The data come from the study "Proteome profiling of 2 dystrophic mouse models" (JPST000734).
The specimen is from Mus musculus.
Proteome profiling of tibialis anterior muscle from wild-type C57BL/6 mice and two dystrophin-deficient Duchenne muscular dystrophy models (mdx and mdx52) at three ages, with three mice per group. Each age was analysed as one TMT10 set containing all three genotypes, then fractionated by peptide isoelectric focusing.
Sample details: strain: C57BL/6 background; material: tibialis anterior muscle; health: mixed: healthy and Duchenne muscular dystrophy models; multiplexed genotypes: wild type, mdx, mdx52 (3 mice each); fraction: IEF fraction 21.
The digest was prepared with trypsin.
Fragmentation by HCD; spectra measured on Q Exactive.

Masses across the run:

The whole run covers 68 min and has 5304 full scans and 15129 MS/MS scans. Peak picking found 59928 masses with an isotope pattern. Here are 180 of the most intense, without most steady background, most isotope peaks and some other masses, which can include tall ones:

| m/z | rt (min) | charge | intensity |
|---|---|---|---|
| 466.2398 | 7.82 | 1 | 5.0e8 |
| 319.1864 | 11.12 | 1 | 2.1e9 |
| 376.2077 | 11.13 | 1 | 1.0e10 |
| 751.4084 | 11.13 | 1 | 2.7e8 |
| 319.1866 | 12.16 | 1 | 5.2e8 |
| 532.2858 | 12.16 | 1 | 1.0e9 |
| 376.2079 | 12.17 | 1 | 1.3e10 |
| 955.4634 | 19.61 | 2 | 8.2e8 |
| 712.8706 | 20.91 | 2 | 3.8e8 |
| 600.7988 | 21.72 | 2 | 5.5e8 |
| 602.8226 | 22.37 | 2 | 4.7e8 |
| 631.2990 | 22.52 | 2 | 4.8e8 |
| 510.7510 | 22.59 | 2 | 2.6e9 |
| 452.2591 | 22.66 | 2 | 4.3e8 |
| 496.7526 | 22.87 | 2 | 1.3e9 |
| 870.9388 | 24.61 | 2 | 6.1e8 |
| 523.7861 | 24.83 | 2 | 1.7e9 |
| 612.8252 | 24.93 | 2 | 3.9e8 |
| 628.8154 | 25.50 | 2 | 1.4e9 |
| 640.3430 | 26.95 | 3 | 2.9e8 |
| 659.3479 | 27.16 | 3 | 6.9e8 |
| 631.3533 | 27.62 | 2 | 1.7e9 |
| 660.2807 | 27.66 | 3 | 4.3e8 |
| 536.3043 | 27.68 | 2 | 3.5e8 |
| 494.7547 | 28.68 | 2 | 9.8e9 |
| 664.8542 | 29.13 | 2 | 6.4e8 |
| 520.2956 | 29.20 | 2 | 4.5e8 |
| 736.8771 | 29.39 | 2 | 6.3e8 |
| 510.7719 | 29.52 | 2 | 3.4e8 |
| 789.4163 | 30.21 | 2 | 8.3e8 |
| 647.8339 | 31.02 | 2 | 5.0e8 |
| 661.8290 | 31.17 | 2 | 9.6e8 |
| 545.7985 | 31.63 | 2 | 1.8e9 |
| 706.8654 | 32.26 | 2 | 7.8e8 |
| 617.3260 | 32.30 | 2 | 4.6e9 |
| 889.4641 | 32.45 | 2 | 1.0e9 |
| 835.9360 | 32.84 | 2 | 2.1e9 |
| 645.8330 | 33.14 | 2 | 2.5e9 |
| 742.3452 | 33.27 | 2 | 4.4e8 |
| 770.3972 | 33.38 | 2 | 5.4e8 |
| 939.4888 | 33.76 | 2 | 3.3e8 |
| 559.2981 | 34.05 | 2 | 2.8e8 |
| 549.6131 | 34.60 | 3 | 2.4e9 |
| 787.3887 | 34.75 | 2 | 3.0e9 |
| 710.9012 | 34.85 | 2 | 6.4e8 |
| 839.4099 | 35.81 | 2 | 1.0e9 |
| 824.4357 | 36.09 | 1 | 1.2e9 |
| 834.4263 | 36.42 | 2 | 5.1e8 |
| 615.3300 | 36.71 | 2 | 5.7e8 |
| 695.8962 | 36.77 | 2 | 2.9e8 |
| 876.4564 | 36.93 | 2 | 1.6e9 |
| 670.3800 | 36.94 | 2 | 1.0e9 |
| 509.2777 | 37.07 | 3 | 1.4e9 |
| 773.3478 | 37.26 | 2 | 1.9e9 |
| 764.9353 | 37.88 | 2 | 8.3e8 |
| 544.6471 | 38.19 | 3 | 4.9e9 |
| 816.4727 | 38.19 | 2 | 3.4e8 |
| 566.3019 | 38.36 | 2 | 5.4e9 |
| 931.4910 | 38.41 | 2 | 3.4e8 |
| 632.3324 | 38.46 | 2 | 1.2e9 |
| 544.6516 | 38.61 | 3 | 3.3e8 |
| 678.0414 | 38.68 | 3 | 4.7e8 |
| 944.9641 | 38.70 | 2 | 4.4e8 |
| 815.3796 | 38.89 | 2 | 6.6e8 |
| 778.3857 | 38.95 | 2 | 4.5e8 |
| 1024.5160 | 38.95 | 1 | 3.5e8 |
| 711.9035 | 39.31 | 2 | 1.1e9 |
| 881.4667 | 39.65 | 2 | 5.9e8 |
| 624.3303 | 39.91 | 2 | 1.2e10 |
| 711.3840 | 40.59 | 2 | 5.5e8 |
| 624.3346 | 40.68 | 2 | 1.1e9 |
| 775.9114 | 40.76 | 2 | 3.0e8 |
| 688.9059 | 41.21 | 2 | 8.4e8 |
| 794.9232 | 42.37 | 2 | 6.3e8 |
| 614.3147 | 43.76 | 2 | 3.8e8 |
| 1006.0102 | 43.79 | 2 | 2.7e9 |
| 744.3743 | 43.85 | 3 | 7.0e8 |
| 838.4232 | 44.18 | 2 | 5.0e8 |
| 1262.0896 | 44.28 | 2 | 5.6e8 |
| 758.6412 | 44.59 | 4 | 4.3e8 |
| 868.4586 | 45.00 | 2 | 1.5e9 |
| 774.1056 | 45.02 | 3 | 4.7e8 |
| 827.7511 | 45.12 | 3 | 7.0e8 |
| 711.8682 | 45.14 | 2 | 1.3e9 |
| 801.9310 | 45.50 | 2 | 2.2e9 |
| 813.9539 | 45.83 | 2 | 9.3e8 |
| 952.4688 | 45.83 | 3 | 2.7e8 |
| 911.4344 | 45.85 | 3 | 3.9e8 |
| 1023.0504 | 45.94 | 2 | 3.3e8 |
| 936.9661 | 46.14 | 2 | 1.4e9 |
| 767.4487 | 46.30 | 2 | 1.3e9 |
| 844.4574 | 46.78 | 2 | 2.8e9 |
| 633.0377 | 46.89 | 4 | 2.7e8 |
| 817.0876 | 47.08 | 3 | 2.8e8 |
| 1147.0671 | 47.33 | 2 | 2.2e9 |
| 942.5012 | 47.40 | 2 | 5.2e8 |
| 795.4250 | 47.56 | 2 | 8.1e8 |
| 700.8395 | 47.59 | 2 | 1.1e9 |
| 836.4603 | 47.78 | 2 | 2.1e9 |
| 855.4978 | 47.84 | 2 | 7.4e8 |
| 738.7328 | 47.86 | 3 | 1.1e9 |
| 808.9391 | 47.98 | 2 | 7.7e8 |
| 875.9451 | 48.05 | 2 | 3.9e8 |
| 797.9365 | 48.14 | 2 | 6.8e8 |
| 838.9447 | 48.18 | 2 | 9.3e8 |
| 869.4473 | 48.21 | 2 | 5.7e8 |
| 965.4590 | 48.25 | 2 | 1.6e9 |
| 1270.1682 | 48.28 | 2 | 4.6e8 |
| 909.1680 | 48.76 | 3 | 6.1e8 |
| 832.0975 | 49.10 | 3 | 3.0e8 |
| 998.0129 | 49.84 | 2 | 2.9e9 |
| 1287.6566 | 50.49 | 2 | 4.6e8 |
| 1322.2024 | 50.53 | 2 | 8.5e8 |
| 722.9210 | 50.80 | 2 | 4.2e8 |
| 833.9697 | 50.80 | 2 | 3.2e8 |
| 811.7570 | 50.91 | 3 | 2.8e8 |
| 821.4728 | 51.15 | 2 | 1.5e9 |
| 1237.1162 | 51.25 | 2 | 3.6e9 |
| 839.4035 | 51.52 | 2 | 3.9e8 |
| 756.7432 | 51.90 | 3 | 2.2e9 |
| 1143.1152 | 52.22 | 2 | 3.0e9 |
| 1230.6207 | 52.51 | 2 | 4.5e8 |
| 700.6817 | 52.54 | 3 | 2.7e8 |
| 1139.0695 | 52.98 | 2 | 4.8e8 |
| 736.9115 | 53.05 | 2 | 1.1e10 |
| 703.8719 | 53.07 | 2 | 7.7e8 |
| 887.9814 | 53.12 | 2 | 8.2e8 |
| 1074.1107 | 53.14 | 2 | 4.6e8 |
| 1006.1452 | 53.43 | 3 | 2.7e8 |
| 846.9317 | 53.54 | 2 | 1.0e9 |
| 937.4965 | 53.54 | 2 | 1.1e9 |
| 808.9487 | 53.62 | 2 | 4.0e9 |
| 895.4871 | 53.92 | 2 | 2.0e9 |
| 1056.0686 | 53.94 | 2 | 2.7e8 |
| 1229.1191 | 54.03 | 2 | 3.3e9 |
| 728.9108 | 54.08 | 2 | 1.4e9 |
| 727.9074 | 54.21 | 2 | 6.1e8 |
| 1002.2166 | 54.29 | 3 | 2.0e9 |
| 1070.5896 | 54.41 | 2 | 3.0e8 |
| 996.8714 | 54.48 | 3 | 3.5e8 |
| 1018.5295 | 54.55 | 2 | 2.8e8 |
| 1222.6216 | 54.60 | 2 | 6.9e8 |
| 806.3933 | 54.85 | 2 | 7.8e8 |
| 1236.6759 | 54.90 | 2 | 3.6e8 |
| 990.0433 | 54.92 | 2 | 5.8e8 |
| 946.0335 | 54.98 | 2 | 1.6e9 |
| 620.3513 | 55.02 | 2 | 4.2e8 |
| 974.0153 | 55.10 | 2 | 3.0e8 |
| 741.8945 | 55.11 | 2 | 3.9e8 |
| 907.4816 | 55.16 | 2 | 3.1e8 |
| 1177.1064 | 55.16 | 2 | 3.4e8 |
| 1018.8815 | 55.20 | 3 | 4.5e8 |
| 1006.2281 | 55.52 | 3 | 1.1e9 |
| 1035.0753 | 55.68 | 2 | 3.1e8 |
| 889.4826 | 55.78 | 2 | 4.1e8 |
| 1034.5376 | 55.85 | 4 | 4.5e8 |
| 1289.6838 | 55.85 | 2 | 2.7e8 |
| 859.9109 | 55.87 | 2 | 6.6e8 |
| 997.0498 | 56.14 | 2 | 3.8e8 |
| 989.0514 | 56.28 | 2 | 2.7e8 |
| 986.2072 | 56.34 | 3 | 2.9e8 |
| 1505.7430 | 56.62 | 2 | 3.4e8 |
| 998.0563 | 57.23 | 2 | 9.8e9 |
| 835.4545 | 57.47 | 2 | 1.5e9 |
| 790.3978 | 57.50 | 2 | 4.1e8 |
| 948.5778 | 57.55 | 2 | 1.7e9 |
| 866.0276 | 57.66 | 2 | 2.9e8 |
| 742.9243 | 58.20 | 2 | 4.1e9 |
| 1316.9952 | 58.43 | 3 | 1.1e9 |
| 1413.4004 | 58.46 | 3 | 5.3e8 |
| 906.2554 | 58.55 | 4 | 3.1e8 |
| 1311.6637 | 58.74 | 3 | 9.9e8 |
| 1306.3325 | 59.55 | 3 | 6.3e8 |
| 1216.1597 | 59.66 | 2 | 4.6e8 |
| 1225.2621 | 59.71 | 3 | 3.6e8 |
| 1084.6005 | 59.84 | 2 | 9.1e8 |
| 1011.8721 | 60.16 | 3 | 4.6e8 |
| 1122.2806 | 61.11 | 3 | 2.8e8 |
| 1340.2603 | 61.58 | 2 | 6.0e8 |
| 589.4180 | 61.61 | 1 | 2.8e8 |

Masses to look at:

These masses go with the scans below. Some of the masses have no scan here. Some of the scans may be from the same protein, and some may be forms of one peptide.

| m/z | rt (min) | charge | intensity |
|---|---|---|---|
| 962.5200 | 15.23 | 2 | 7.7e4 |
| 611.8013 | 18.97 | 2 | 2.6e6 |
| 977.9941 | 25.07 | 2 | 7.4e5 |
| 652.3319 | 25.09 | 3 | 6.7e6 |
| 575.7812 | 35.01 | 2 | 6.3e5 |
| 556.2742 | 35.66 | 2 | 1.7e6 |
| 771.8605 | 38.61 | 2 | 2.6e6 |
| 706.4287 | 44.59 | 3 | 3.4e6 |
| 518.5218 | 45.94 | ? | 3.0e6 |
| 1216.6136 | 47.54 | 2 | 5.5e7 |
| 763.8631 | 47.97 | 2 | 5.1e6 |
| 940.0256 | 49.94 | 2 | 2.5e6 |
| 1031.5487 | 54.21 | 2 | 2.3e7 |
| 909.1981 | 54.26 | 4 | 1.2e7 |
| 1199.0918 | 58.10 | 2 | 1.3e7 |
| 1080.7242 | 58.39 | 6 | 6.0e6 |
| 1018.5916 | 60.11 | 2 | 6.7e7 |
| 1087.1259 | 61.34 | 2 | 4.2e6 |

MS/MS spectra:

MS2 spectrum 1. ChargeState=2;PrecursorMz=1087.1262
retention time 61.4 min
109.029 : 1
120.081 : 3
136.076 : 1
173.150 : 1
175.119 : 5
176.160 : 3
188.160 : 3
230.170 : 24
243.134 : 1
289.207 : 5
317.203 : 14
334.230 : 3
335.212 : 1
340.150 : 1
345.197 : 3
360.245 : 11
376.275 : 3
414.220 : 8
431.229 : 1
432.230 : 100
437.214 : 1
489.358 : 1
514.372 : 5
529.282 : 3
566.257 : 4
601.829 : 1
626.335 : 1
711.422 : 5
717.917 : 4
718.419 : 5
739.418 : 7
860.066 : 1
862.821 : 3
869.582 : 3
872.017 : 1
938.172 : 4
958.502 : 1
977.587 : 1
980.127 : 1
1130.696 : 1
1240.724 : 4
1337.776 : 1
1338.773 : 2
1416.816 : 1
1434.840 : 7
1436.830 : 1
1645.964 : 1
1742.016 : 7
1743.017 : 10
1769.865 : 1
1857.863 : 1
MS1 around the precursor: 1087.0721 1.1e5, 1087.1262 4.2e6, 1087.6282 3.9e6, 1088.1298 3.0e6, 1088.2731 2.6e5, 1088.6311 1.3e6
Fragment annotation: 175.119 [y1 +R]; 514.372 [y4 +LLL]; 869.582 [y7 +LLE]; 1240.724 [y11]; 1337.776 [y12 +P]; 1434.840 [y13 +P]; 717.917 [y13²⁺]; 1742.016 [y16 +PPL]; 317.203 [b1 +[TMT6plex]-S]; 432.230 [b2 +D]; 529.282 [b3 +P]; 626.335 [b4 +P]; 739.418 [b5 +L]; 1416.816 [y13-H2O]; 414.220 [b2-H2O]; 289.207 [a1]; 711.422 [a5]; 243.134 [internal EL]; 437.214 [internal PPGGQ]; 566.257 [internal PPGGQE]; 230.170 [whole tag]; 718.419 [y13²⁺ M+1]; 1338.773 [y12 M+1]; 1743.017 [y16 M+1]
Candidate peptides:
1) [TMT6plex]-SDPPLPPGGQELLELLLR [very strong, 99%]

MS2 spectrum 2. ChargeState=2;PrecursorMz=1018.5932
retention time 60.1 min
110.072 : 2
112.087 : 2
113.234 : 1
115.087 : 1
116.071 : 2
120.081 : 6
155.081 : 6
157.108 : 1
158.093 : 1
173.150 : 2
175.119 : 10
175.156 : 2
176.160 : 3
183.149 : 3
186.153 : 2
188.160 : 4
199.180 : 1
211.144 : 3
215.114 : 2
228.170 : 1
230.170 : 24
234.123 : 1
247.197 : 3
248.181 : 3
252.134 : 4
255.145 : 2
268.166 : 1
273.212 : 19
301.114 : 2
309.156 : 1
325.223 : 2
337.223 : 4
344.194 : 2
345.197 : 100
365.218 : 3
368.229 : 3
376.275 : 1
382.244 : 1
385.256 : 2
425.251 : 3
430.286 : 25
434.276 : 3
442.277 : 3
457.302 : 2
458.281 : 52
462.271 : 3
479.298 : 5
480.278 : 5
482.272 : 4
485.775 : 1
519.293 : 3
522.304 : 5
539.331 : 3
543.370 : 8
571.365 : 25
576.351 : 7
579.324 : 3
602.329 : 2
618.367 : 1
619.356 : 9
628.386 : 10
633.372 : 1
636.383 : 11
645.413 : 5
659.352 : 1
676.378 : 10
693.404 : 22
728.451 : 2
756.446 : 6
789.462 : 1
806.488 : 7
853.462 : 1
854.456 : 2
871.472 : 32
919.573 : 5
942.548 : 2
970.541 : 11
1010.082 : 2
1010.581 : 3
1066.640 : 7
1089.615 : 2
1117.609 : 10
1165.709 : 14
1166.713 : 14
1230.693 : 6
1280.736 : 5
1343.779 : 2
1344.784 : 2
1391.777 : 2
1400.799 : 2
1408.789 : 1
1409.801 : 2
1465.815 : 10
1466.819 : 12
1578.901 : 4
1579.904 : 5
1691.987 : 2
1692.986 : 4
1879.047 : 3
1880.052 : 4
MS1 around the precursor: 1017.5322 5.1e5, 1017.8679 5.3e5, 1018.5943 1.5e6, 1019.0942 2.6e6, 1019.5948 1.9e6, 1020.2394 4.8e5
Fragment annotation: 175.119 [y1 +R]; 385.256 [y3 +PL]; 442.277 [y4 +G]; 539.331 [y5 +P]; 636.383 [y6 +P]; 693.404 [y7 +G]; 806.488 [y8 +I]; 919.573 [y9 +L]; 1066.640 [y10 +F]; 1165.709 [y11 +V]; 1280.736 [y12 +D]; 1408.789 [y13 +Q]; 1465.815 [y14 +G]; 1578.901 [y15 +L]; 1691.987 [y16 +L]; 345.197 [b1 +[TMT6plex]-D]; 458.281 [b2 +L]; 571.365 [b3 +L]; 628.386 [b4 +G]; 756.446 [b5 +Q]; 871.472 [b6 +D]; 970.541 [b7 +V]; 1117.609 [b8 +F]; 1230.693 [b9 +L]; 1343.779 [b10 +I]; 1400.799 [b11 +G]; 157.108 [y1-H2O]; 158.093 [y1-NH3]; 368.229 [y3-NH3]; 425.251 [y4-NH3]; 522.304 [y5-NH3]; 619.356 [y6-NH3]; 676.378 [y7-NH3]; 789.462 [y8-NH3]; 1391.777 [y13-NH3]; 853.462 [b6-H2O]; 430.286 [a2]; 543.370 [a3]; 728.451 [a5]; 942.548 [a7]; 1089.615 [a8]; 1010.082 [precursor-NH3²⁺]; 155.081 [internal GP]; 183.149 [internal PL-CO]; 211.144 [internal PL]; 252.134 [internal GPP]; 268.166 [internal IGP]; 301.114 [internal GQD]; 309.156 [internal GPPG]; 365.218 [internal IGPP]; 462.271 [internal PPGPL]; 112.087 [imm(R-NH3)]; 120.081 [imm(F)]; 230.170 [whole tag]; 1010.581 [precursor-NH3²⁺ M+1]; 1166.713 [y11 M+1]; 1344.784 [b10 M+1]; 1409.801 [y13 M+1]; 1466.819 [y14 M+1]; 1579.904 [y15 M+1]; 1692.986 [y16 M+1]
Candidate peptides:
1) [TMT6plex]-DLLGQDVFLIGPPGPLR [very strong, 99%]

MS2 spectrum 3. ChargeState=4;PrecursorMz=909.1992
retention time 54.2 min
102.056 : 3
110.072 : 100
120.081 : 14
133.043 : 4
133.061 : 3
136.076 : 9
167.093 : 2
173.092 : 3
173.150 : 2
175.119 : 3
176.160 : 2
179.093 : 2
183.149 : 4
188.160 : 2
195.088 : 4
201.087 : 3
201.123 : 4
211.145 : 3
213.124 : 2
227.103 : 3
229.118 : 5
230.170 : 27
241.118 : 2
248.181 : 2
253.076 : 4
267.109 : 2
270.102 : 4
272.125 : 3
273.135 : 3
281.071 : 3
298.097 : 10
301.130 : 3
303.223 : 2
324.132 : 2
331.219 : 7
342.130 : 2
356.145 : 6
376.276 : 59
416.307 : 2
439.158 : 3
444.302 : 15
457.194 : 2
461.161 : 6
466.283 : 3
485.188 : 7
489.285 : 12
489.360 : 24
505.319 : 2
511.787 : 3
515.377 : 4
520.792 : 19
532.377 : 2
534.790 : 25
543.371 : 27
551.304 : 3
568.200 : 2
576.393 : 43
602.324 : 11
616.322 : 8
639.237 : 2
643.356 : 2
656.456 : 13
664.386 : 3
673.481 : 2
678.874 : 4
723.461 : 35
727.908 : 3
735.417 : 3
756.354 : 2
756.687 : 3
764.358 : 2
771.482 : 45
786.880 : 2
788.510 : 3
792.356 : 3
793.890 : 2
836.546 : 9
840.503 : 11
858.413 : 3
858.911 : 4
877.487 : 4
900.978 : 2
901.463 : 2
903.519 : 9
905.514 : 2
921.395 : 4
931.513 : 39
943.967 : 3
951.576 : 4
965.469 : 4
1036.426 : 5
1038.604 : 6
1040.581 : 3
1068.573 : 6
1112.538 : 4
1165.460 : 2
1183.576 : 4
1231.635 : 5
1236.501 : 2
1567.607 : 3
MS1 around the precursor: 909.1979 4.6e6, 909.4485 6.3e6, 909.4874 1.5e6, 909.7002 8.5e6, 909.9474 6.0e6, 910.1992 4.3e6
Fragment annotation: 376.276 [y1 +K[TMT6plex]]; 489.360 [y2 +I]; 576.393 [y3 +S]; 723.461 [y4 +F]; 836.546 [y5 +I]; 951.576 [y6 +D]; 1038.604 [y7 +S]; 331.219 [b1 +[TMT6plex]-T]; 444.302 [b2 +L]; 543.371 [b3 +V]; 656.456 [b4 +L]; 771.482 [b5 +D]; 931.513 [b6 +C[Carbamidomethyl]]; 1068.573 [b7 +H]; 534.790 [b7²⁺]; 1231.635 [b8 +Y]; 616.322 [b8²⁺]; 793.890 [b11²⁺ +PE[Methyl]D]; 858.413 [b12²⁺ +E]; 756.354 [b17³⁺]; 303.223 [a1]; 416.307 [a2]; 515.377 [a3]; 903.519 [a6]; 1040.581 [a7]; 167.093 [internal GH-CO]; 173.092 [internal EA-CO]; 195.088 [internal GH]; 201.087 [internal EA]; 201.123 [internal SI]; 213.124 [internal PE[Methyl]-CO]; 229.118 [internal LD]; 241.118 [internal PE[Methyl]]; 267.109 [internal HE]; 270.102 [internal C[Carbamidomethyl]H-CO]; 273.135 [internal HY-CO]; 298.097 [internal C[Carbamidomethyl]H]; 301.130 [internal HY]; 324.132 [internal GHE]; 356.145 [internal PE[Methyl]D]; 439.158 [internal GHED]; 461.161 [internal C[Carbamidomethyl]HY]; 485.188 [internal PE[Methyl]DE]; 102.056 [imm(E)]; 110.072 [imm(H)]; 120.081 [imm(F)]; 133.043 [imm(C(cam))]; 136.076 [imm(Y)]; 230.170 [whole tag]; 756.687 [b17³⁺ M+1]; 858.911 [b12²⁺ M+1]
Candidate peptides:
1) [TMT6plex]-TLVLDC[Carbamidomethyl]HYPE[Methyl]DEIGHEDEAESDIFSIK[TMT6plex] [weak, 40%]
2) [TMT6plex]-TLVLDC[Carbamidomethyl]HYPEDE[Methyl]IGHEDEAESDIFSIK[TMT6plex] [very weak, 30%]
3) [TMT6plex]-TLVLDC[Carbamidomethyl]HYPED[Methyl]EIGHEDEAESDIFSIK[TMT6plex] [very weak, 10%]
4) something else [very weak, 20%]

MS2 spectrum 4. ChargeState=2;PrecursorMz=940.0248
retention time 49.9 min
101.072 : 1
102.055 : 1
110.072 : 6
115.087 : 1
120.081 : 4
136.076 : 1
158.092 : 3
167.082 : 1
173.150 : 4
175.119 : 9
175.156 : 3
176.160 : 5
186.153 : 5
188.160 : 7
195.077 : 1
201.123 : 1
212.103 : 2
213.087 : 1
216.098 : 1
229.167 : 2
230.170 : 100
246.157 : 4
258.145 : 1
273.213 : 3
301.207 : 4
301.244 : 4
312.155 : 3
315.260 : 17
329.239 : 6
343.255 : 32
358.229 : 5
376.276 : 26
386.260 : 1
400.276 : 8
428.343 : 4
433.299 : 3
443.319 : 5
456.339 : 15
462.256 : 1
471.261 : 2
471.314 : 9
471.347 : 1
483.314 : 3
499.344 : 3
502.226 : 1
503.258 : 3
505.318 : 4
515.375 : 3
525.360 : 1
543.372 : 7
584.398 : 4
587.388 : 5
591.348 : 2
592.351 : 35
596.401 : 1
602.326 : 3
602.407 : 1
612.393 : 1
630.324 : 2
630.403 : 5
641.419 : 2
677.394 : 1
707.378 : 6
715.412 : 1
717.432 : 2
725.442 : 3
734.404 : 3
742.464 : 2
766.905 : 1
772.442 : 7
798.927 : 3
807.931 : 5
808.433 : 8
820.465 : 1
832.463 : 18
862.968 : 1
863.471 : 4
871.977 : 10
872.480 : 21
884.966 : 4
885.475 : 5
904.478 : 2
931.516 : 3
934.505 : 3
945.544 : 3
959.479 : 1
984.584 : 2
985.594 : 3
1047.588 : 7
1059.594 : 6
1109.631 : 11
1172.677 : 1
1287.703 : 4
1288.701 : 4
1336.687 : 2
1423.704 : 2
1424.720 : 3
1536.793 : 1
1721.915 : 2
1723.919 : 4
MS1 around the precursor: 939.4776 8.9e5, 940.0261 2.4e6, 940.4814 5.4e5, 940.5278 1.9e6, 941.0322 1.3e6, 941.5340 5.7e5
Fragment annotation: 376.276 [y1 +K[TMT6plex]]; 505.318 [y2 +E]; 592.351 [y3 +S]; 707.378 [y4 +D]; 820.465 [y5 +I]; 934.505 [y6 +N]; 1047.588 [y7 +L]; 1336.687 [y10 +SSD]; 1423.704 [y11 +S]; 1536.793 [y12 +L]; 343.255 [b1 +[TMT6plex]-L]; 456.339 [b2 +L]; 543.372 [b3 +S]; 630.403 [b4 +S]; 717.432 [b5 +S]; 832.463 [b6 +D]; 945.544 [b7 +L]; 1059.594 [b8 +N]; 1172.677 [b9 +I]; 1287.703 [b10 +D]; 525.360 [b3-H2O]; 612.393 [b4-H2O]; 315.260 [a1]; 428.343 [a2]; 515.375 [a3]; 602.407 [a4]; 931.516 [precursor-NH3²⁺]; 102.055 [imm(E)]; 230.170 [whole tag]; 1288.701 [b10 M+1]
Candidate peptides:
1) [TMT6plex]-LLSSSDLNIDSEK[TMT6plex] [very strong, 99%]

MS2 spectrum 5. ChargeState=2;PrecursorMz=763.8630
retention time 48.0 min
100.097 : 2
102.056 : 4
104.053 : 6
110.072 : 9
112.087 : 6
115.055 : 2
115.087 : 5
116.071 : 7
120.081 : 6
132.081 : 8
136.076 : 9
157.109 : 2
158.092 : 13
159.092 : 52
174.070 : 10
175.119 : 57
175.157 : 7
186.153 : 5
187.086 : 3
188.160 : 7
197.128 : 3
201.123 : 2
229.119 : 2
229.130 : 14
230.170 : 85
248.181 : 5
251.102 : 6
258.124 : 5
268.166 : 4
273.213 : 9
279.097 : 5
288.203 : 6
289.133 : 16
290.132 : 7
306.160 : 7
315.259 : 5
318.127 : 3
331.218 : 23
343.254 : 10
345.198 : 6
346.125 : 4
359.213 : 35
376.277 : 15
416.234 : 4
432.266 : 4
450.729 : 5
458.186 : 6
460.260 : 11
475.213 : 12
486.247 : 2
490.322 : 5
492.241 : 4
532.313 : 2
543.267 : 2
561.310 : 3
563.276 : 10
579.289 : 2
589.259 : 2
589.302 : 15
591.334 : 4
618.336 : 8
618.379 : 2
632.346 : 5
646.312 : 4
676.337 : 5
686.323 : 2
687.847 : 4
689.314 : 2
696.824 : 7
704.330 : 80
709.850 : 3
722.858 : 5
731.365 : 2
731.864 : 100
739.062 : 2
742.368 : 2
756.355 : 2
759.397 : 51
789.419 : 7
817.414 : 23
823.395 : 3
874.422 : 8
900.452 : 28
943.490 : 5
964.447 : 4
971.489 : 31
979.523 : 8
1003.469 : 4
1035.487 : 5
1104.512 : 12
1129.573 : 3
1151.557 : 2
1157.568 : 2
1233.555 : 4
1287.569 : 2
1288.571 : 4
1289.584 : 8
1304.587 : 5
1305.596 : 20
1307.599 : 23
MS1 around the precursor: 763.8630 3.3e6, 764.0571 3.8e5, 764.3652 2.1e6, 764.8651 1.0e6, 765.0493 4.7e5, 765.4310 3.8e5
Fragment annotation: 175.119 [y1 +R]; 306.160 [y2 +M]; 492.241 [y3 +W]; 563.276 [y4 +A]; 823.395 [y6 +LM[Oxidation]]; 359.213 [b1 +[TMT6plex]-E]; 460.260 [b2 +T]; 589.302 [b3 +E]; 704.330 [b4 +D]; 817.414 [b5 +L]; 964.447 [b6 +M[Oxidation]]; 1035.487 [b7 +A]; 157.109 [y1-H2O]; 158.092 [y1-NH3]; 289.133 [y2-NH3]; 475.213 [y3-NH3]; 646.312 [y5-CH4SO]; 759.397 [y6-CH4SO]; 874.422 [y7-CH4SO]; 1003.469 [y8-CH4SO]; 1104.512 [y9-CH4SO]; 686.323 [b4-H2O]; 900.452 [b6-CH4SO]; 971.489 [b7-CH4SO]; 1157.568 [b8-CH4SO]; 331.218 [a1]; 432.266 [a2]; 561.310 [a3]; 676.337 [a4]; 789.419 [a5]; 731.864 [precursor-CH4SO²⁺]; 346.125 [internal TED]; 102.056 [imm(E)]; 104.053 [imm(M)]; 112.087 [imm(R-NH3)]; 159.092 [imm(W)]; 230.170 [whole tag]
Candidate peptides:
1) [TMT6plex]-ETEDLM[Oxidation]AWMR [very strong, 99%]

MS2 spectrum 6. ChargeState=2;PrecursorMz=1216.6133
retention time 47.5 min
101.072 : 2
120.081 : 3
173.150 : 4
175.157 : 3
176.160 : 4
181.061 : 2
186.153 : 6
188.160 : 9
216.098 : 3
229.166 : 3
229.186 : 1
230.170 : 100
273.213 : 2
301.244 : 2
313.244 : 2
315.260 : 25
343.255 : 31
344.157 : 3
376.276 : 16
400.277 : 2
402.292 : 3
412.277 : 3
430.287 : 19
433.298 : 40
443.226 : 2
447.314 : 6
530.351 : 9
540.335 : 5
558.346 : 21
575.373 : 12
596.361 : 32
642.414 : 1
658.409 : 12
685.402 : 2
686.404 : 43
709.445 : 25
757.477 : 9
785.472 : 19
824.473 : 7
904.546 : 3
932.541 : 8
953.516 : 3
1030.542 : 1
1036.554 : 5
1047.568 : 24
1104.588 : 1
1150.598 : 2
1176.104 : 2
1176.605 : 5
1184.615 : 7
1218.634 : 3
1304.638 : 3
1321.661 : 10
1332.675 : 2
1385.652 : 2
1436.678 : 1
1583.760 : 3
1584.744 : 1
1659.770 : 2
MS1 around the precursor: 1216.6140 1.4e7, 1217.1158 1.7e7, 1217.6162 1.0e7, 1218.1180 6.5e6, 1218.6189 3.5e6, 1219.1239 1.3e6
Fragment annotation: 376.276 [y1 +K[TMT6plex]]; 433.298 [y2 +G]; 596.361 [y3 +Y]; 709.445 [y4 +I]; 824.473 [y5 +D]; 953.516 [y6 +E]; 1385.652 [y10]; 343.255 [b1 +[TMT6plex]-I]; 430.287 [b2 +S]; 558.346 [b3 +Q]; 686.404 [b4 +Q]; 785.472 [b5 +V]; 932.541 [b6 +F]; 1047.568 [b7 +D]; 1104.588 [b8 +G]; 1218.634 [b9 +N]; 1332.675 [b10 +N]; 1036.554 [y7-CH4SO]; 1150.598 [y8-CH4SO]; 1321.661 [y10-CH4SO]; 1436.678 [y11-CH4SO]; 1583.760 [y12-CH4SO]; 412.277 [b2-H2O]; 540.335 [b3-H2O]; 1030.542 [b7-NH3]; 315.260 [a1]; 402.292 [a2]; 530.351 [a3]; 658.409 [a4]; 757.477 [a5]; 904.546 [a6]; 1184.615 [precursor-CH4SO²⁺]; 216.098 [internal SQ]; 344.157 [internal SQQ]; 443.226 [internal SQQV]; 101.072 [imm(Q)]; 120.081 [imm(F)]; 230.170 [whole tag]
Candidate peptides:
1) [TMT6plex]-ISQQVFDGNNM[Oxidation]EDIYGK[TMT6plex] [very strong, 99%]

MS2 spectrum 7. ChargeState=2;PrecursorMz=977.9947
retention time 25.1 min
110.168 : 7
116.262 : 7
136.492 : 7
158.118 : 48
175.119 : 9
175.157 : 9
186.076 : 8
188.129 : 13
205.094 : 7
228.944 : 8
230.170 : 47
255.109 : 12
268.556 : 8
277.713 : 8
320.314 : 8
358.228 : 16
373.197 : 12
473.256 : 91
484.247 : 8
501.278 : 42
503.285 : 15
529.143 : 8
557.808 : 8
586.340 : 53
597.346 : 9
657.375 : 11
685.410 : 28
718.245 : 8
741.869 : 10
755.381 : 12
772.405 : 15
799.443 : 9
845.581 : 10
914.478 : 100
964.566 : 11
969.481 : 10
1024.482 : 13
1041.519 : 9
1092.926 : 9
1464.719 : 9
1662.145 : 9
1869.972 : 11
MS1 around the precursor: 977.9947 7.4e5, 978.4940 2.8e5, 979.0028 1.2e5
Fragment annotation: 175.119 [y1 +R]; 501.278 [y5]; 657.375 [y6 +R]; 772.405 [y7 +D]; 741.869 [y14²⁺]; 358.228 [b1 +[TMT6plex]-Q]; 473.256 [b2 +D]; 586.340 [b3 +L]; 685.410 [b4 +V]; 914.478 [b6 +ND]; 484.247 [y5-NH3]; 755.381 [y7-NH3]; 1024.482 [y10-NH3]; 1464.719 [y14-H2O]; 969.481 [precursor-NH3²⁺]; 230.170 [whole tag]
Candidate peptides:
1) [TMT6plex]-QDLVNDGPDDRPAGTR [very strong, 99%]

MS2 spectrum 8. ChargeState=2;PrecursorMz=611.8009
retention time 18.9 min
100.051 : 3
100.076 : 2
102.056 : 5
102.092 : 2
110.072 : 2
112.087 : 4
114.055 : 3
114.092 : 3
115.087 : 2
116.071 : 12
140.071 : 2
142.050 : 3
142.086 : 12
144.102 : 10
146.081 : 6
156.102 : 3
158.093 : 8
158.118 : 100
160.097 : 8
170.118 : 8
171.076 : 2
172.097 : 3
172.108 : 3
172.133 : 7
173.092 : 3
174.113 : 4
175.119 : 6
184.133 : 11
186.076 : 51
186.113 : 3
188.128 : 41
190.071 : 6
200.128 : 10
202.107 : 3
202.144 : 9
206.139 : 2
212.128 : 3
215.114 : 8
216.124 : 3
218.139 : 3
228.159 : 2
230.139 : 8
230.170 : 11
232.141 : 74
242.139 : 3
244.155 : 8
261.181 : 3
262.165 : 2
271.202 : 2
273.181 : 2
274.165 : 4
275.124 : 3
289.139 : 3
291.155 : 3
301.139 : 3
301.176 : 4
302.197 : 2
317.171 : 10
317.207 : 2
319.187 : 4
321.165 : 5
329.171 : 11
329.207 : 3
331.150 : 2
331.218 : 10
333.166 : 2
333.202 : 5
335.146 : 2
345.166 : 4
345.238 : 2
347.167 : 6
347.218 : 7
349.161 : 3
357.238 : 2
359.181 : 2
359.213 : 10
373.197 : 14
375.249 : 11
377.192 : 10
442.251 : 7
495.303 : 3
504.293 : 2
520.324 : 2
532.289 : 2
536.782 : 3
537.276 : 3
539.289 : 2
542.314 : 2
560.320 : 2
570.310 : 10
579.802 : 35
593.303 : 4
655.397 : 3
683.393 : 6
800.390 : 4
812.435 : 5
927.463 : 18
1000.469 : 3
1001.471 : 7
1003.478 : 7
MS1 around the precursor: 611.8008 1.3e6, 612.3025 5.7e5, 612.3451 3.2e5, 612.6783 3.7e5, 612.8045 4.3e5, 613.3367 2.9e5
Fragment annotation: 175.119 [y1 +R]; 232.141 [y2 +G]; 347.167 [y3 +D]; 359.181 [y6²⁺ +QLE]; 359.213 [b1 +[TMT6plex]-E]; 158.093 [y1-NH3]; 215.114 [y2-NH3]; 800.390 [y7-CH4SO]; 442.251 [b2-CH4SO]; 570.310 [b3-CH4SO]; 683.393 [b4-CH4SO]; 812.435 [b5-CH4SO]; 927.463 [b6-CH4SO]; 331.218 [a1]; 579.802 [precursor-CH4SO²⁺]; 102.056 [imm(E)]; 112.087 [imm(R-NH3)]; 230.170 [whole tag]
Candidate peptides:
1) [TMT6plex]-EM[Oxidation]QLEDGR [strong, 95%]

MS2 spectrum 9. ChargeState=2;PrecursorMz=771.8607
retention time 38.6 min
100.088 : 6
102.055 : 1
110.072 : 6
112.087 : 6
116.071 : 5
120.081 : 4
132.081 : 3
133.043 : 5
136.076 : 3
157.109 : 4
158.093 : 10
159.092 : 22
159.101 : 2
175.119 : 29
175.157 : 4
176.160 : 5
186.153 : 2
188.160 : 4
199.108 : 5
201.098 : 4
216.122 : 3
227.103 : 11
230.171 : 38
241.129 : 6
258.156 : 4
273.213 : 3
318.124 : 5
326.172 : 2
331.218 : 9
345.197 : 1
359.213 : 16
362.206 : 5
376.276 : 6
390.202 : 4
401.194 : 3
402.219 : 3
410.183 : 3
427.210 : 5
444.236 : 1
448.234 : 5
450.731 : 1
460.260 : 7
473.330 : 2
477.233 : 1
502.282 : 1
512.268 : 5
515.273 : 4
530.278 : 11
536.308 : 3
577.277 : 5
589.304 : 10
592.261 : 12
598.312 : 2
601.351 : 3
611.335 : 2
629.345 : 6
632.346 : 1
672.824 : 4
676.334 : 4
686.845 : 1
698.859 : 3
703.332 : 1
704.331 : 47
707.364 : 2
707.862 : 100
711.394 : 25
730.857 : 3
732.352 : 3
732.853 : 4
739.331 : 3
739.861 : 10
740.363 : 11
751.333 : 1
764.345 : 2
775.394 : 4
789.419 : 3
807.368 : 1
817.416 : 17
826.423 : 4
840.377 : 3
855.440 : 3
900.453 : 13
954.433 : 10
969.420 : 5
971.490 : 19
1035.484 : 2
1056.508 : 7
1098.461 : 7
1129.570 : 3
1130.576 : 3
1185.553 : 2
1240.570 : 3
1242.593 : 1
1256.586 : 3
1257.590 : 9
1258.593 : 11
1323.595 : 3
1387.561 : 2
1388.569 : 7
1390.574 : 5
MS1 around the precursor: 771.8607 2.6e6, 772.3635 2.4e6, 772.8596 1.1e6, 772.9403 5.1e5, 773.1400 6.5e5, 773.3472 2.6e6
Compared with scan 5, this peptide measures about 16.00 Da heavier. Shared peaks include scan 5's b1, b2, b3, b4, b5, b7 and y1.
Fragment annotation: 175.119 [y1 +R]; 359.213 [b1 +[TMT6plex]-E]; 460.260 [b2 +T]; 589.304 [b3 +E]; 704.331 [b4 +D]; 817.416 [b5 +L]; 1035.484 [b7 +M[Oxidation]A]; 157.109 [y1-H2O]; 158.093 [y1-NH3]; 258.156 [y2-CH4SO]; 444.236 [y3-CH4SO]; 515.273 [y4-CH4SO]; 775.394 [y6-CH4SO]; 900.453 [b6-CH4SO]; 971.490 [b7-CH4SO]; 331.218 [a1]; 676.334 [a4]; 789.419 [a5]; 739.861 [precursor-CH4SO²⁺]; 102.055 [imm(E)]; 112.087 [imm(R-NH3)]; 159.092 [imm(W)]; 230.171 [whole tag]; 740.363 [precursor-CH4SO²⁺ M+1]
Candidate peptides:
1) [TMT6plex]-ETEDLM[Oxidation]AWM[Oxidation]R [very strong, 99%]

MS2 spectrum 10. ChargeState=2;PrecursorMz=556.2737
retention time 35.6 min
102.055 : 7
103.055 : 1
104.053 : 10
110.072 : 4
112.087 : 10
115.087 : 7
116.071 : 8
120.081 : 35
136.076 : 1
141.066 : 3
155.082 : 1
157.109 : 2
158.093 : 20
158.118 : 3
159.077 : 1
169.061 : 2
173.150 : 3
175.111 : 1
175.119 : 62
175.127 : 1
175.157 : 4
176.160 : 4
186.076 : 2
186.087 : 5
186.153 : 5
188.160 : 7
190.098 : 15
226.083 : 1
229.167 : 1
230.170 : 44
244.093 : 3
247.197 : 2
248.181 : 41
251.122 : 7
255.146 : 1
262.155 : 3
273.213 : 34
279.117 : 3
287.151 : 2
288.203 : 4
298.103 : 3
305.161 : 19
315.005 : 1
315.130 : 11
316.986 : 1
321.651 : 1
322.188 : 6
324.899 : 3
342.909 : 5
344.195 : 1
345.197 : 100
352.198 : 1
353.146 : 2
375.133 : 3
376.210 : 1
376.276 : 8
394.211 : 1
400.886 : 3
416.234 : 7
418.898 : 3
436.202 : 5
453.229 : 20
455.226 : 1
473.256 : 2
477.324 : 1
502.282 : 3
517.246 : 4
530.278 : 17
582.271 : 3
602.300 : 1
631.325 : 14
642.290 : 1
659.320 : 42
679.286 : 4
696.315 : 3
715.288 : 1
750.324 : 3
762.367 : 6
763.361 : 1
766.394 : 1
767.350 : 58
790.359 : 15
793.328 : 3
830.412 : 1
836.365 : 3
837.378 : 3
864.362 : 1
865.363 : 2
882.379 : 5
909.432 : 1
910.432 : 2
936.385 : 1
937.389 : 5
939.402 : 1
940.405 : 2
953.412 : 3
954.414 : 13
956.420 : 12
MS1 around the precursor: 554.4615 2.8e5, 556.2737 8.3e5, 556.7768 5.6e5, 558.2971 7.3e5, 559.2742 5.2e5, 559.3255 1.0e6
Fragment annotation: 175.119 [y1 +R]; 322.188 [y2 +F]; 453.229 [y3 +M]; 582.271 [y4 +E]; 696.315 [y5 +N]; 767.350 [y6 +A]; 345.197 [b1 +[TMT6plex]-N[Deamidated]]; 416.234 [b2 +A]; 530.278 [b3 +N]; 659.320 [b4 +E]; 790.359 [b5 +M]; 157.109 [y1-H2O]; 158.093 [y1-NH3]; 305.161 [y2-NH3]; 436.202 [y3-NH3]; 679.286 [y5-NH3]; 750.324 [y6-NH3]; 642.290 [b4-NH3]; 502.282 [a3]; 631.325 [a4]; 762.367 [a5]; 186.087 [internal AN]; 226.083 [internal NE-H2O]; 244.093 [internal NE]; 251.122 [internal MF-CO]; 279.117 [internal MF]; 315.130 [internal ANE]; 375.133 [internal NEM]; 102.055 [imm(E)]; 104.053 [imm(M)]; 112.087 [imm(R-NH3)]; 120.081 [imm(F)]; 230.170 [whole tag]
Candidate peptides:
1) [TMT6plex]-N[Deamidated]ANEMFR [very strong, 99%]

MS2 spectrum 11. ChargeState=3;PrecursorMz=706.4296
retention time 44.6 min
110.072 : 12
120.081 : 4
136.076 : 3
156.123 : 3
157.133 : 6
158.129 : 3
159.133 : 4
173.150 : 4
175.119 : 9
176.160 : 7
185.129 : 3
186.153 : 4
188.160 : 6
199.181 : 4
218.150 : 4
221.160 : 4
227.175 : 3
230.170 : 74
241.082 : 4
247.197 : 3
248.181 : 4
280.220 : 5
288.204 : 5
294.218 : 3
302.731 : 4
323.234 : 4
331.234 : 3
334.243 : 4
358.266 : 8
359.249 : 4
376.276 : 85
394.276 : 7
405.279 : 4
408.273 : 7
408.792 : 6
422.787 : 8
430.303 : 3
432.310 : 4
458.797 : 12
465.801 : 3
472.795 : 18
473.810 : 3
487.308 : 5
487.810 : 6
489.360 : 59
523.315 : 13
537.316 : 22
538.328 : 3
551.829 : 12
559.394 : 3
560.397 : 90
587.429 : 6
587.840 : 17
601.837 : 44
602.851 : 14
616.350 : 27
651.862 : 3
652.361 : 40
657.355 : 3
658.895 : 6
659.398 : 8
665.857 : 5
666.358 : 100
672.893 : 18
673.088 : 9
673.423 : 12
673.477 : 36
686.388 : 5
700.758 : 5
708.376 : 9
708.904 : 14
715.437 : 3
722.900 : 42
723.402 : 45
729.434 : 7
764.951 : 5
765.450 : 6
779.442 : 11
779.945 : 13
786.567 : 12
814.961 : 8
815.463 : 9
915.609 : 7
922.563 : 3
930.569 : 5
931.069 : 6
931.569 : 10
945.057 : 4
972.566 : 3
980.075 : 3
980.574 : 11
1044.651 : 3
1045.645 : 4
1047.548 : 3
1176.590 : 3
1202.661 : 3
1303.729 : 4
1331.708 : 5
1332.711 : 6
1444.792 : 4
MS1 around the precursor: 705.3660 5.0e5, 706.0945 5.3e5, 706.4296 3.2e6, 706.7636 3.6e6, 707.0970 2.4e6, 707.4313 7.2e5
Fragment annotation: 376.276 [y1 +K[TMT6plex]]; 489.360 [y2 +L]; 560.397 [y3 +A]; 673.477 [y4 +I]; 786.567 [y5 +L]; 915.609 [y6 +E]; 1044.651 [y7 +E]; 587.429 [b1 +[TMT6plex]-K[TMT6plex]]; 294.218 [b1²⁺]; 408.273 [b2²⁺ +K[Succinyl]]; 472.795 [b3²⁺ +E]; 537.316 [b4²⁺ +E]; 1202.661 [b5 +E]; 601.837 [b5²⁺]; 1331.708 [b6 +E]; 666.358 [b6²⁺]; 1444.792 [b7 +L]; 722.900 [b7²⁺]; 779.442 [b8²⁺ +I]; 814.961 [b9²⁺ +A]; 358.266 [y1-H2O]; 359.249 [y1-NH3]; 657.355 [b6-H2O²⁺]; 700.758 [precursor-NH3³⁺]; 157.133 [internal IA-CO]; 185.129 [internal IA]; 199.181 [internal LI-CO]; 227.175 [internal LI]; 230.170 [whole tag]; 723.402 [b7²⁺ M+1]; 779.945 [b8²⁺ M+1]; 815.463 [b9²⁺ M+1]; 1045.645 [y7 M+1]; 1332.711 [b6 M+1]
Candidate peptides:
1) [TMT6plex]-K[TMT6plex]K[Succinyl]EEEELIALK[TMT6plex] [strong, 90%]

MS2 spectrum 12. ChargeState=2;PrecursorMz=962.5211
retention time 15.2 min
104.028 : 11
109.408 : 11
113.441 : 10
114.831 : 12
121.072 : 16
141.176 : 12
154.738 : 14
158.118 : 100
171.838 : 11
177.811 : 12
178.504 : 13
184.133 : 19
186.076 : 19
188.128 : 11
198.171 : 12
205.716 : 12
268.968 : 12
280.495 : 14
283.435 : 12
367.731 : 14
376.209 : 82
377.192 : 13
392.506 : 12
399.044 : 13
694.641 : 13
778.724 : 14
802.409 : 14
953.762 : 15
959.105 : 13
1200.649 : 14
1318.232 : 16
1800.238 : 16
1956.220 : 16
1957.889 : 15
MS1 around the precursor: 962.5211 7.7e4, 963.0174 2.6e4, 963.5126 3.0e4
Fragment annotation: nothing assigned
Candidate peptides: no confident match

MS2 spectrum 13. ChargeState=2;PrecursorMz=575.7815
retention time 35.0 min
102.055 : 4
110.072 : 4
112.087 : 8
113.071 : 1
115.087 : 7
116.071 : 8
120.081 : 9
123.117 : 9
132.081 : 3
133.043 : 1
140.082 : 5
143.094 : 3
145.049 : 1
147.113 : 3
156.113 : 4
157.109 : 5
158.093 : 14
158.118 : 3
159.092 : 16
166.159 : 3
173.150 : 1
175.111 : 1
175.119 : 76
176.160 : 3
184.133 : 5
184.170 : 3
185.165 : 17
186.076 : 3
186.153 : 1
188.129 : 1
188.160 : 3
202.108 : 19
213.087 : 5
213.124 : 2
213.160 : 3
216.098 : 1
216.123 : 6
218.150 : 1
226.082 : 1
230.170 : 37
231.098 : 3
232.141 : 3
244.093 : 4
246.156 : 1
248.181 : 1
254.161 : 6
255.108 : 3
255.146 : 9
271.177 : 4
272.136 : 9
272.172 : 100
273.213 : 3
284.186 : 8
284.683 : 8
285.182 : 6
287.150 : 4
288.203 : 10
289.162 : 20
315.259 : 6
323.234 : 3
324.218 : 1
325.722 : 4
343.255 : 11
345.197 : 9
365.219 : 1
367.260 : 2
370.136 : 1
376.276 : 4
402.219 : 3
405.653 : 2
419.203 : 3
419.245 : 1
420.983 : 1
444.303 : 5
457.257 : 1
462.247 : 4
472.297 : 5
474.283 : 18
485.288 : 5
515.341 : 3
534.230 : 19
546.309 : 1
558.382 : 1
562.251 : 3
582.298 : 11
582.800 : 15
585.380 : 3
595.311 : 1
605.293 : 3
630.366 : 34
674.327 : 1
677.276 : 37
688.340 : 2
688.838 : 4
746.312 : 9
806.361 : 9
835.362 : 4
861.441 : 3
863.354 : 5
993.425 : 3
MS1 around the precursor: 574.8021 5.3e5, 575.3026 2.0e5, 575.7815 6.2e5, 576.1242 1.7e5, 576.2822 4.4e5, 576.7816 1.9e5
Fragment annotation: 175.119 [y1 +R]; 288.203 [y2 +I]; 474.283 [y3 +W]; 806.361 [y6 +GC[Carbamidomethyl]D]; 345.197 [b1 +[TMT6plex]-D]; 402.219 [b2 +G]; 562.251 [b3 +C[Carbamidomethyl]]; 677.276 [b4 +D]; 863.354 [b5 +W]; 157.109 [y1-H2O]; 158.093 [y1-NH3]; 271.177 [y2-NH3]; 457.257 [y3-NH3]; 835.362 [a5]; 112.087 [imm(R-NH3)]; 133.043 [imm(C(cam))]; 159.092 [imm(W)]; 230.170 [whole tag]
Candidate peptides:
1) [TMT6plex]-DGC[Carbamidomethyl]DWIR [very strong, 99%]

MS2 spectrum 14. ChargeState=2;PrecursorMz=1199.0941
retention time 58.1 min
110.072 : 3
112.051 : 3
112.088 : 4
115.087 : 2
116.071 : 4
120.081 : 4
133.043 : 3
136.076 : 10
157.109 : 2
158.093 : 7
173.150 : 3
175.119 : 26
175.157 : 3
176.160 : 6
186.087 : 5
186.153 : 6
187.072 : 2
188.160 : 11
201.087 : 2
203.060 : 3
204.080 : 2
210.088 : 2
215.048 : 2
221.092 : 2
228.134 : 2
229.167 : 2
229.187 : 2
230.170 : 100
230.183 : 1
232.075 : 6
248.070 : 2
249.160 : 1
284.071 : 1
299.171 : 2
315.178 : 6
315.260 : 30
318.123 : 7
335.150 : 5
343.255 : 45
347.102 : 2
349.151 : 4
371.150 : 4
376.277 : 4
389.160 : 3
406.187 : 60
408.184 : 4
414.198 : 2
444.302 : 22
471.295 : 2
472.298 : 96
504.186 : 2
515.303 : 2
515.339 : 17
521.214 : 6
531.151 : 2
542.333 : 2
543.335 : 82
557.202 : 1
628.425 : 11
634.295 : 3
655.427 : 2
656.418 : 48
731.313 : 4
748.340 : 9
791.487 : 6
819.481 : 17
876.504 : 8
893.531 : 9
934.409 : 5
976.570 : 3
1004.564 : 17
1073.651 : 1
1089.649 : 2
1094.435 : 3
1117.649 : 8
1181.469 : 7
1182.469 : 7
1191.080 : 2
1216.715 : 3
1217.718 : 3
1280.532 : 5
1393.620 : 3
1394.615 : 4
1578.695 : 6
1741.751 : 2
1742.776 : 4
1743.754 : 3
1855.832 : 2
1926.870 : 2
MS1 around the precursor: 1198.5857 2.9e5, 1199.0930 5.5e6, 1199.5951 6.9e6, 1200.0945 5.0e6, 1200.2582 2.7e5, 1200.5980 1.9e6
Fragment annotation: 175.119 [y1 +R]; 335.150 [y2 +C[Carbamidomethyl]]; 406.187 [y3 +A]; 521.214 [y4 +D]; 634.295 [y5 +L]; 748.340 [y6 +N]; 934.409 [y8 +GE]; 1094.435 [y9 +C[Carbamidomethyl]]; 1181.469 [y10 +S]; 1280.532 [y11 +V]; 1393.620 [y12 +L]; 1578.695 [y14 +GQ]; 1741.751 [y15 +Y]; 343.255 [b1 +[TMT6plex]-L]; 472.298 [b2 +E]; 543.335 [b3 +A]; 656.418 [b4 +L]; 819.481 [b5 +Y]; 876.504 [b6 +G]; 1004.564 [b7 +Q]; 1117.649 [b8 +L]; 1216.715 [b9 +V]; 157.109 [y1-H2O]; 158.093 [y1-NH3]; 318.123 [y2-NH3]; 389.160 [y3-NH3]; 504.186 [y4-NH3]; 731.313 [y6-NH3]; 315.260 [a1]; 444.302 [a2]; 515.339 [a3]; 628.425 [a4]; 791.487 [a5]; 976.570 [a7]; 1089.649 [a8]; 186.087 [internal GQ]; 187.072 [internal GE]; 201.087 [internal EA]; 204.080 [internal AC[Carbamidomethyl]-CO]; 221.092 [internal YG]; 228.134 [internal NL]; 232.075 [internal AC[Carbamidomethyl]]; 248.070 [internal SC[Carbamidomethyl]]; 299.171 [internal GQL]; 347.102 [internal C[Carbamidomethyl]GE]; 349.151 [internal YGQ]; 414.198 [internal GENL]; 112.088 [imm(R-NH3)]; 133.043 [imm(C(cam))]; 136.076 [imm(Y)]; 230.170 [whole tag]; 1182.469 [y10 M+1]; 1217.718 [b9 M+1]; 1394.615 [y12 M+1]
Candidate peptides:
1) [TMT6plex]-LEALYGQLVSC[Carbamidomethyl]GENLDAC[Carbamidomethyl]R [very strong, 99%]

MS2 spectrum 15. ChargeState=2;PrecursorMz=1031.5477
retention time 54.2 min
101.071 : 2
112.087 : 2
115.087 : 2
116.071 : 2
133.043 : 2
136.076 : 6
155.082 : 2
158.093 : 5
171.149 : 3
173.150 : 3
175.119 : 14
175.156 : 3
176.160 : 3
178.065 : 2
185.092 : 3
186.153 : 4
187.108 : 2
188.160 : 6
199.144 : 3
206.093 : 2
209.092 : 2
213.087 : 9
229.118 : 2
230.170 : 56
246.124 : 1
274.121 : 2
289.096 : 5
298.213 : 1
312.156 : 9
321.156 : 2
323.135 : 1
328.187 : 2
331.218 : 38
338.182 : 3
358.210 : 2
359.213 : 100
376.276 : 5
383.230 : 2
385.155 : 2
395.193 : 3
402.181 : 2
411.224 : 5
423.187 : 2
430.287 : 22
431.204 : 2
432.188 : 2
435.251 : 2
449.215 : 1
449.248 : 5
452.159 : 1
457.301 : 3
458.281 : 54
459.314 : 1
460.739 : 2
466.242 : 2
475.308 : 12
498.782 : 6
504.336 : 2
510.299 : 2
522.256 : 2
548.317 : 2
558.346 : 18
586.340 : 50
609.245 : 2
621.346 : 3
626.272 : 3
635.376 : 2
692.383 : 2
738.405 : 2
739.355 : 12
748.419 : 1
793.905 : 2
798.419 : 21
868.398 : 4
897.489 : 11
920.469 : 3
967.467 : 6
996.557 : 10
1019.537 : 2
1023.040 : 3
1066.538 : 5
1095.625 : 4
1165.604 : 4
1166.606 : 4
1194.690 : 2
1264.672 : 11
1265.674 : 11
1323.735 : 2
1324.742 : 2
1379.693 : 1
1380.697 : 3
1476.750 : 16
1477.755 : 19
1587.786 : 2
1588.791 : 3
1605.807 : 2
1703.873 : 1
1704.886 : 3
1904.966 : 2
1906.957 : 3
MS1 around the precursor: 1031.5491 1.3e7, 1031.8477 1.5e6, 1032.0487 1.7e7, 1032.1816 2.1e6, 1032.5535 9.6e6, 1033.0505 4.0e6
Fragment annotation: 175.119 [y1 +R]; 338.182 [y2 +Y]; 466.242 [y3 +Q]; 626.272 [y4 +C[Carbamidomethyl]]; 739.355 [y5 +L]; 868.398 [y6 +E]; 967.467 [y7 +V]; 1066.538 [y8 +V]; 1165.604 [y9 +V]; 1264.672 [y10 +V]; 1379.693 [y11 +D]; 1476.750 [y12 +P]; 1703.873 [y14 +VQ]; 359.213 [b1 +[TMT6plex]-E]; 458.281 [b2 +V]; 586.340 [b3 +Q]; 798.419 [b5 +PD]; 897.489 [b6 +V]; 996.557 [b7 +V]; 1095.625 [b8 +V]; 1194.690 [b9 +V]; 1323.735 [b10 +E]; 158.093 [y1-NH3]; 321.156 [y2-NH3]; 449.215 [y3-NH3]; 609.245 [y4-NH3]; 1587.786 [y13-NH3]; 793.905 [y13-H2O²⁺]; 331.218 [a1]; 430.287 [a2]; 558.346 [a3]; 1023.040 [precursor-NH3²⁺]; 171.149 [internal VV-CO]; 185.092 [internal PD-CO]; 199.144 [internal VV]; 213.087 [internal PD]; 229.118 [internal VE]; 274.121 [internal LC[Carbamidomethyl]]; 289.096 [internal C[Carbamidomethyl]Q]; 298.213 [internal VVV]; 312.156 [internal PDV]; 328.187 [internal VVE]; 402.181 [internal LC[Carbamidomethyl]Q]; 411.224 [internal PDVV]; 452.159 [internal C[Carbamidomethyl]QY]; 101.071 [imm(Q)]; 112.087 [imm(R-NH3)]; 133.043 [imm(C(cam))]; 136.076 [imm(Y)]; 230.170 [whole tag]; 1166.606 [y9 M+1]; 1265.674 [y10 M+1]; 1324.742 [b10 M+1]; 1477.755 [y12 M+1]; 1588.791 [y13-NH3 M+1]
Candidate peptides:
1) [TMT6plex]-EVQPDVVVVELC[Carbamidomethyl]QYR [very strong, 99%]

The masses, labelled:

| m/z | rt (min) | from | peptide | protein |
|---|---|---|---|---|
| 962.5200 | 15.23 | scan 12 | unassigned | - |
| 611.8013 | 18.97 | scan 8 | [TMT6plex]-EM[Oxidation]QLEDGR | Vwa8 |
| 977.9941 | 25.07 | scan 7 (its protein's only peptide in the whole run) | [TMT6plex]-QDLVNDGPDDRPAGTR | Pdlim3 (rests on one peptide) |
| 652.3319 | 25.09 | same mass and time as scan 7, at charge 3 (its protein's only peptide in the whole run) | [TMT6plex]-QDLVNDGPDDRPAGTR | Pdlim3 (rests on one peptide) |
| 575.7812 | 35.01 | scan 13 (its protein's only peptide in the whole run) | [TMT6plex]-DGC[Carbamidomethyl]DWIR | Rbck1 (rests on one peptide) |
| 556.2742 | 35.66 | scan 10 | [TMT6plex]-N[Deamidated]ANEMFR | Dync1h1 |
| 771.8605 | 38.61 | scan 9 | [TMT6plex]-ETEDLM[Oxidation]AWM[Oxidation]R | Trap1 |
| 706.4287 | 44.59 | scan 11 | [TMT6plex]-K[TMT6plex]K[Succinyl]EEEELIALK[TMT6plex] | Tnnt3 (or a close relative) |
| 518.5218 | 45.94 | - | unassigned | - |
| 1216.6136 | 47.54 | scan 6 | [TMT6plex]-ISQQVFDGNNM[Oxidation]EDIYGK[TMT6plex] | Mpi |
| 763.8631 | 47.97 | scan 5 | [TMT6plex]-ETEDLM[Oxidation]AWMR | Trap1 |
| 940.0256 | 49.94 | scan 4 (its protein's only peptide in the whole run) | [TMT6plex]-LLSSSDLNIDSEK[TMT6plex] | Klhl8 (rests on one peptide) |
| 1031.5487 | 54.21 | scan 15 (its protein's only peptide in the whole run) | [TMT6plex]-EVQPDVVVVELC[Carbamidomethyl]QYR | Trabd (rests on one peptide) |
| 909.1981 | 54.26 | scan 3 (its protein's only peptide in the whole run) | [TMT6plex]-TLVLDC[Carbamidomethyl]HYPE[Methyl]DEIGHEDEAESDIFSIK[TMT6plex] (only a guess) | C1qbp, if the peptide is right (rests on one peptide) |
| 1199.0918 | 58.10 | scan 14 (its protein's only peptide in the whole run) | [TMT6plex]-LEALYGQLVSC[Carbamidomethyl]GENLDAC[Carbamidomethyl]R | Fsd2 (rests on one peptide) |
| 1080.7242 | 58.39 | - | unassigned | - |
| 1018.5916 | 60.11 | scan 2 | [TMT6plex]-DLLGQDVFLIGPPGPLR | Vwa8 |
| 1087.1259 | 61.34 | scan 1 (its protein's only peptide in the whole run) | [TMT6plex]-SDPPLPPGGQELLELLLR | Gpsm3 (rests on one peptide) |

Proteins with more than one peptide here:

- Scans 2 and 8: 2 peptides of von Willebrand factor A domain-containing protein 8 (Vwa8, Q8CC88). These scans cover residues 99-115 and 196-203 of its 1905 residues.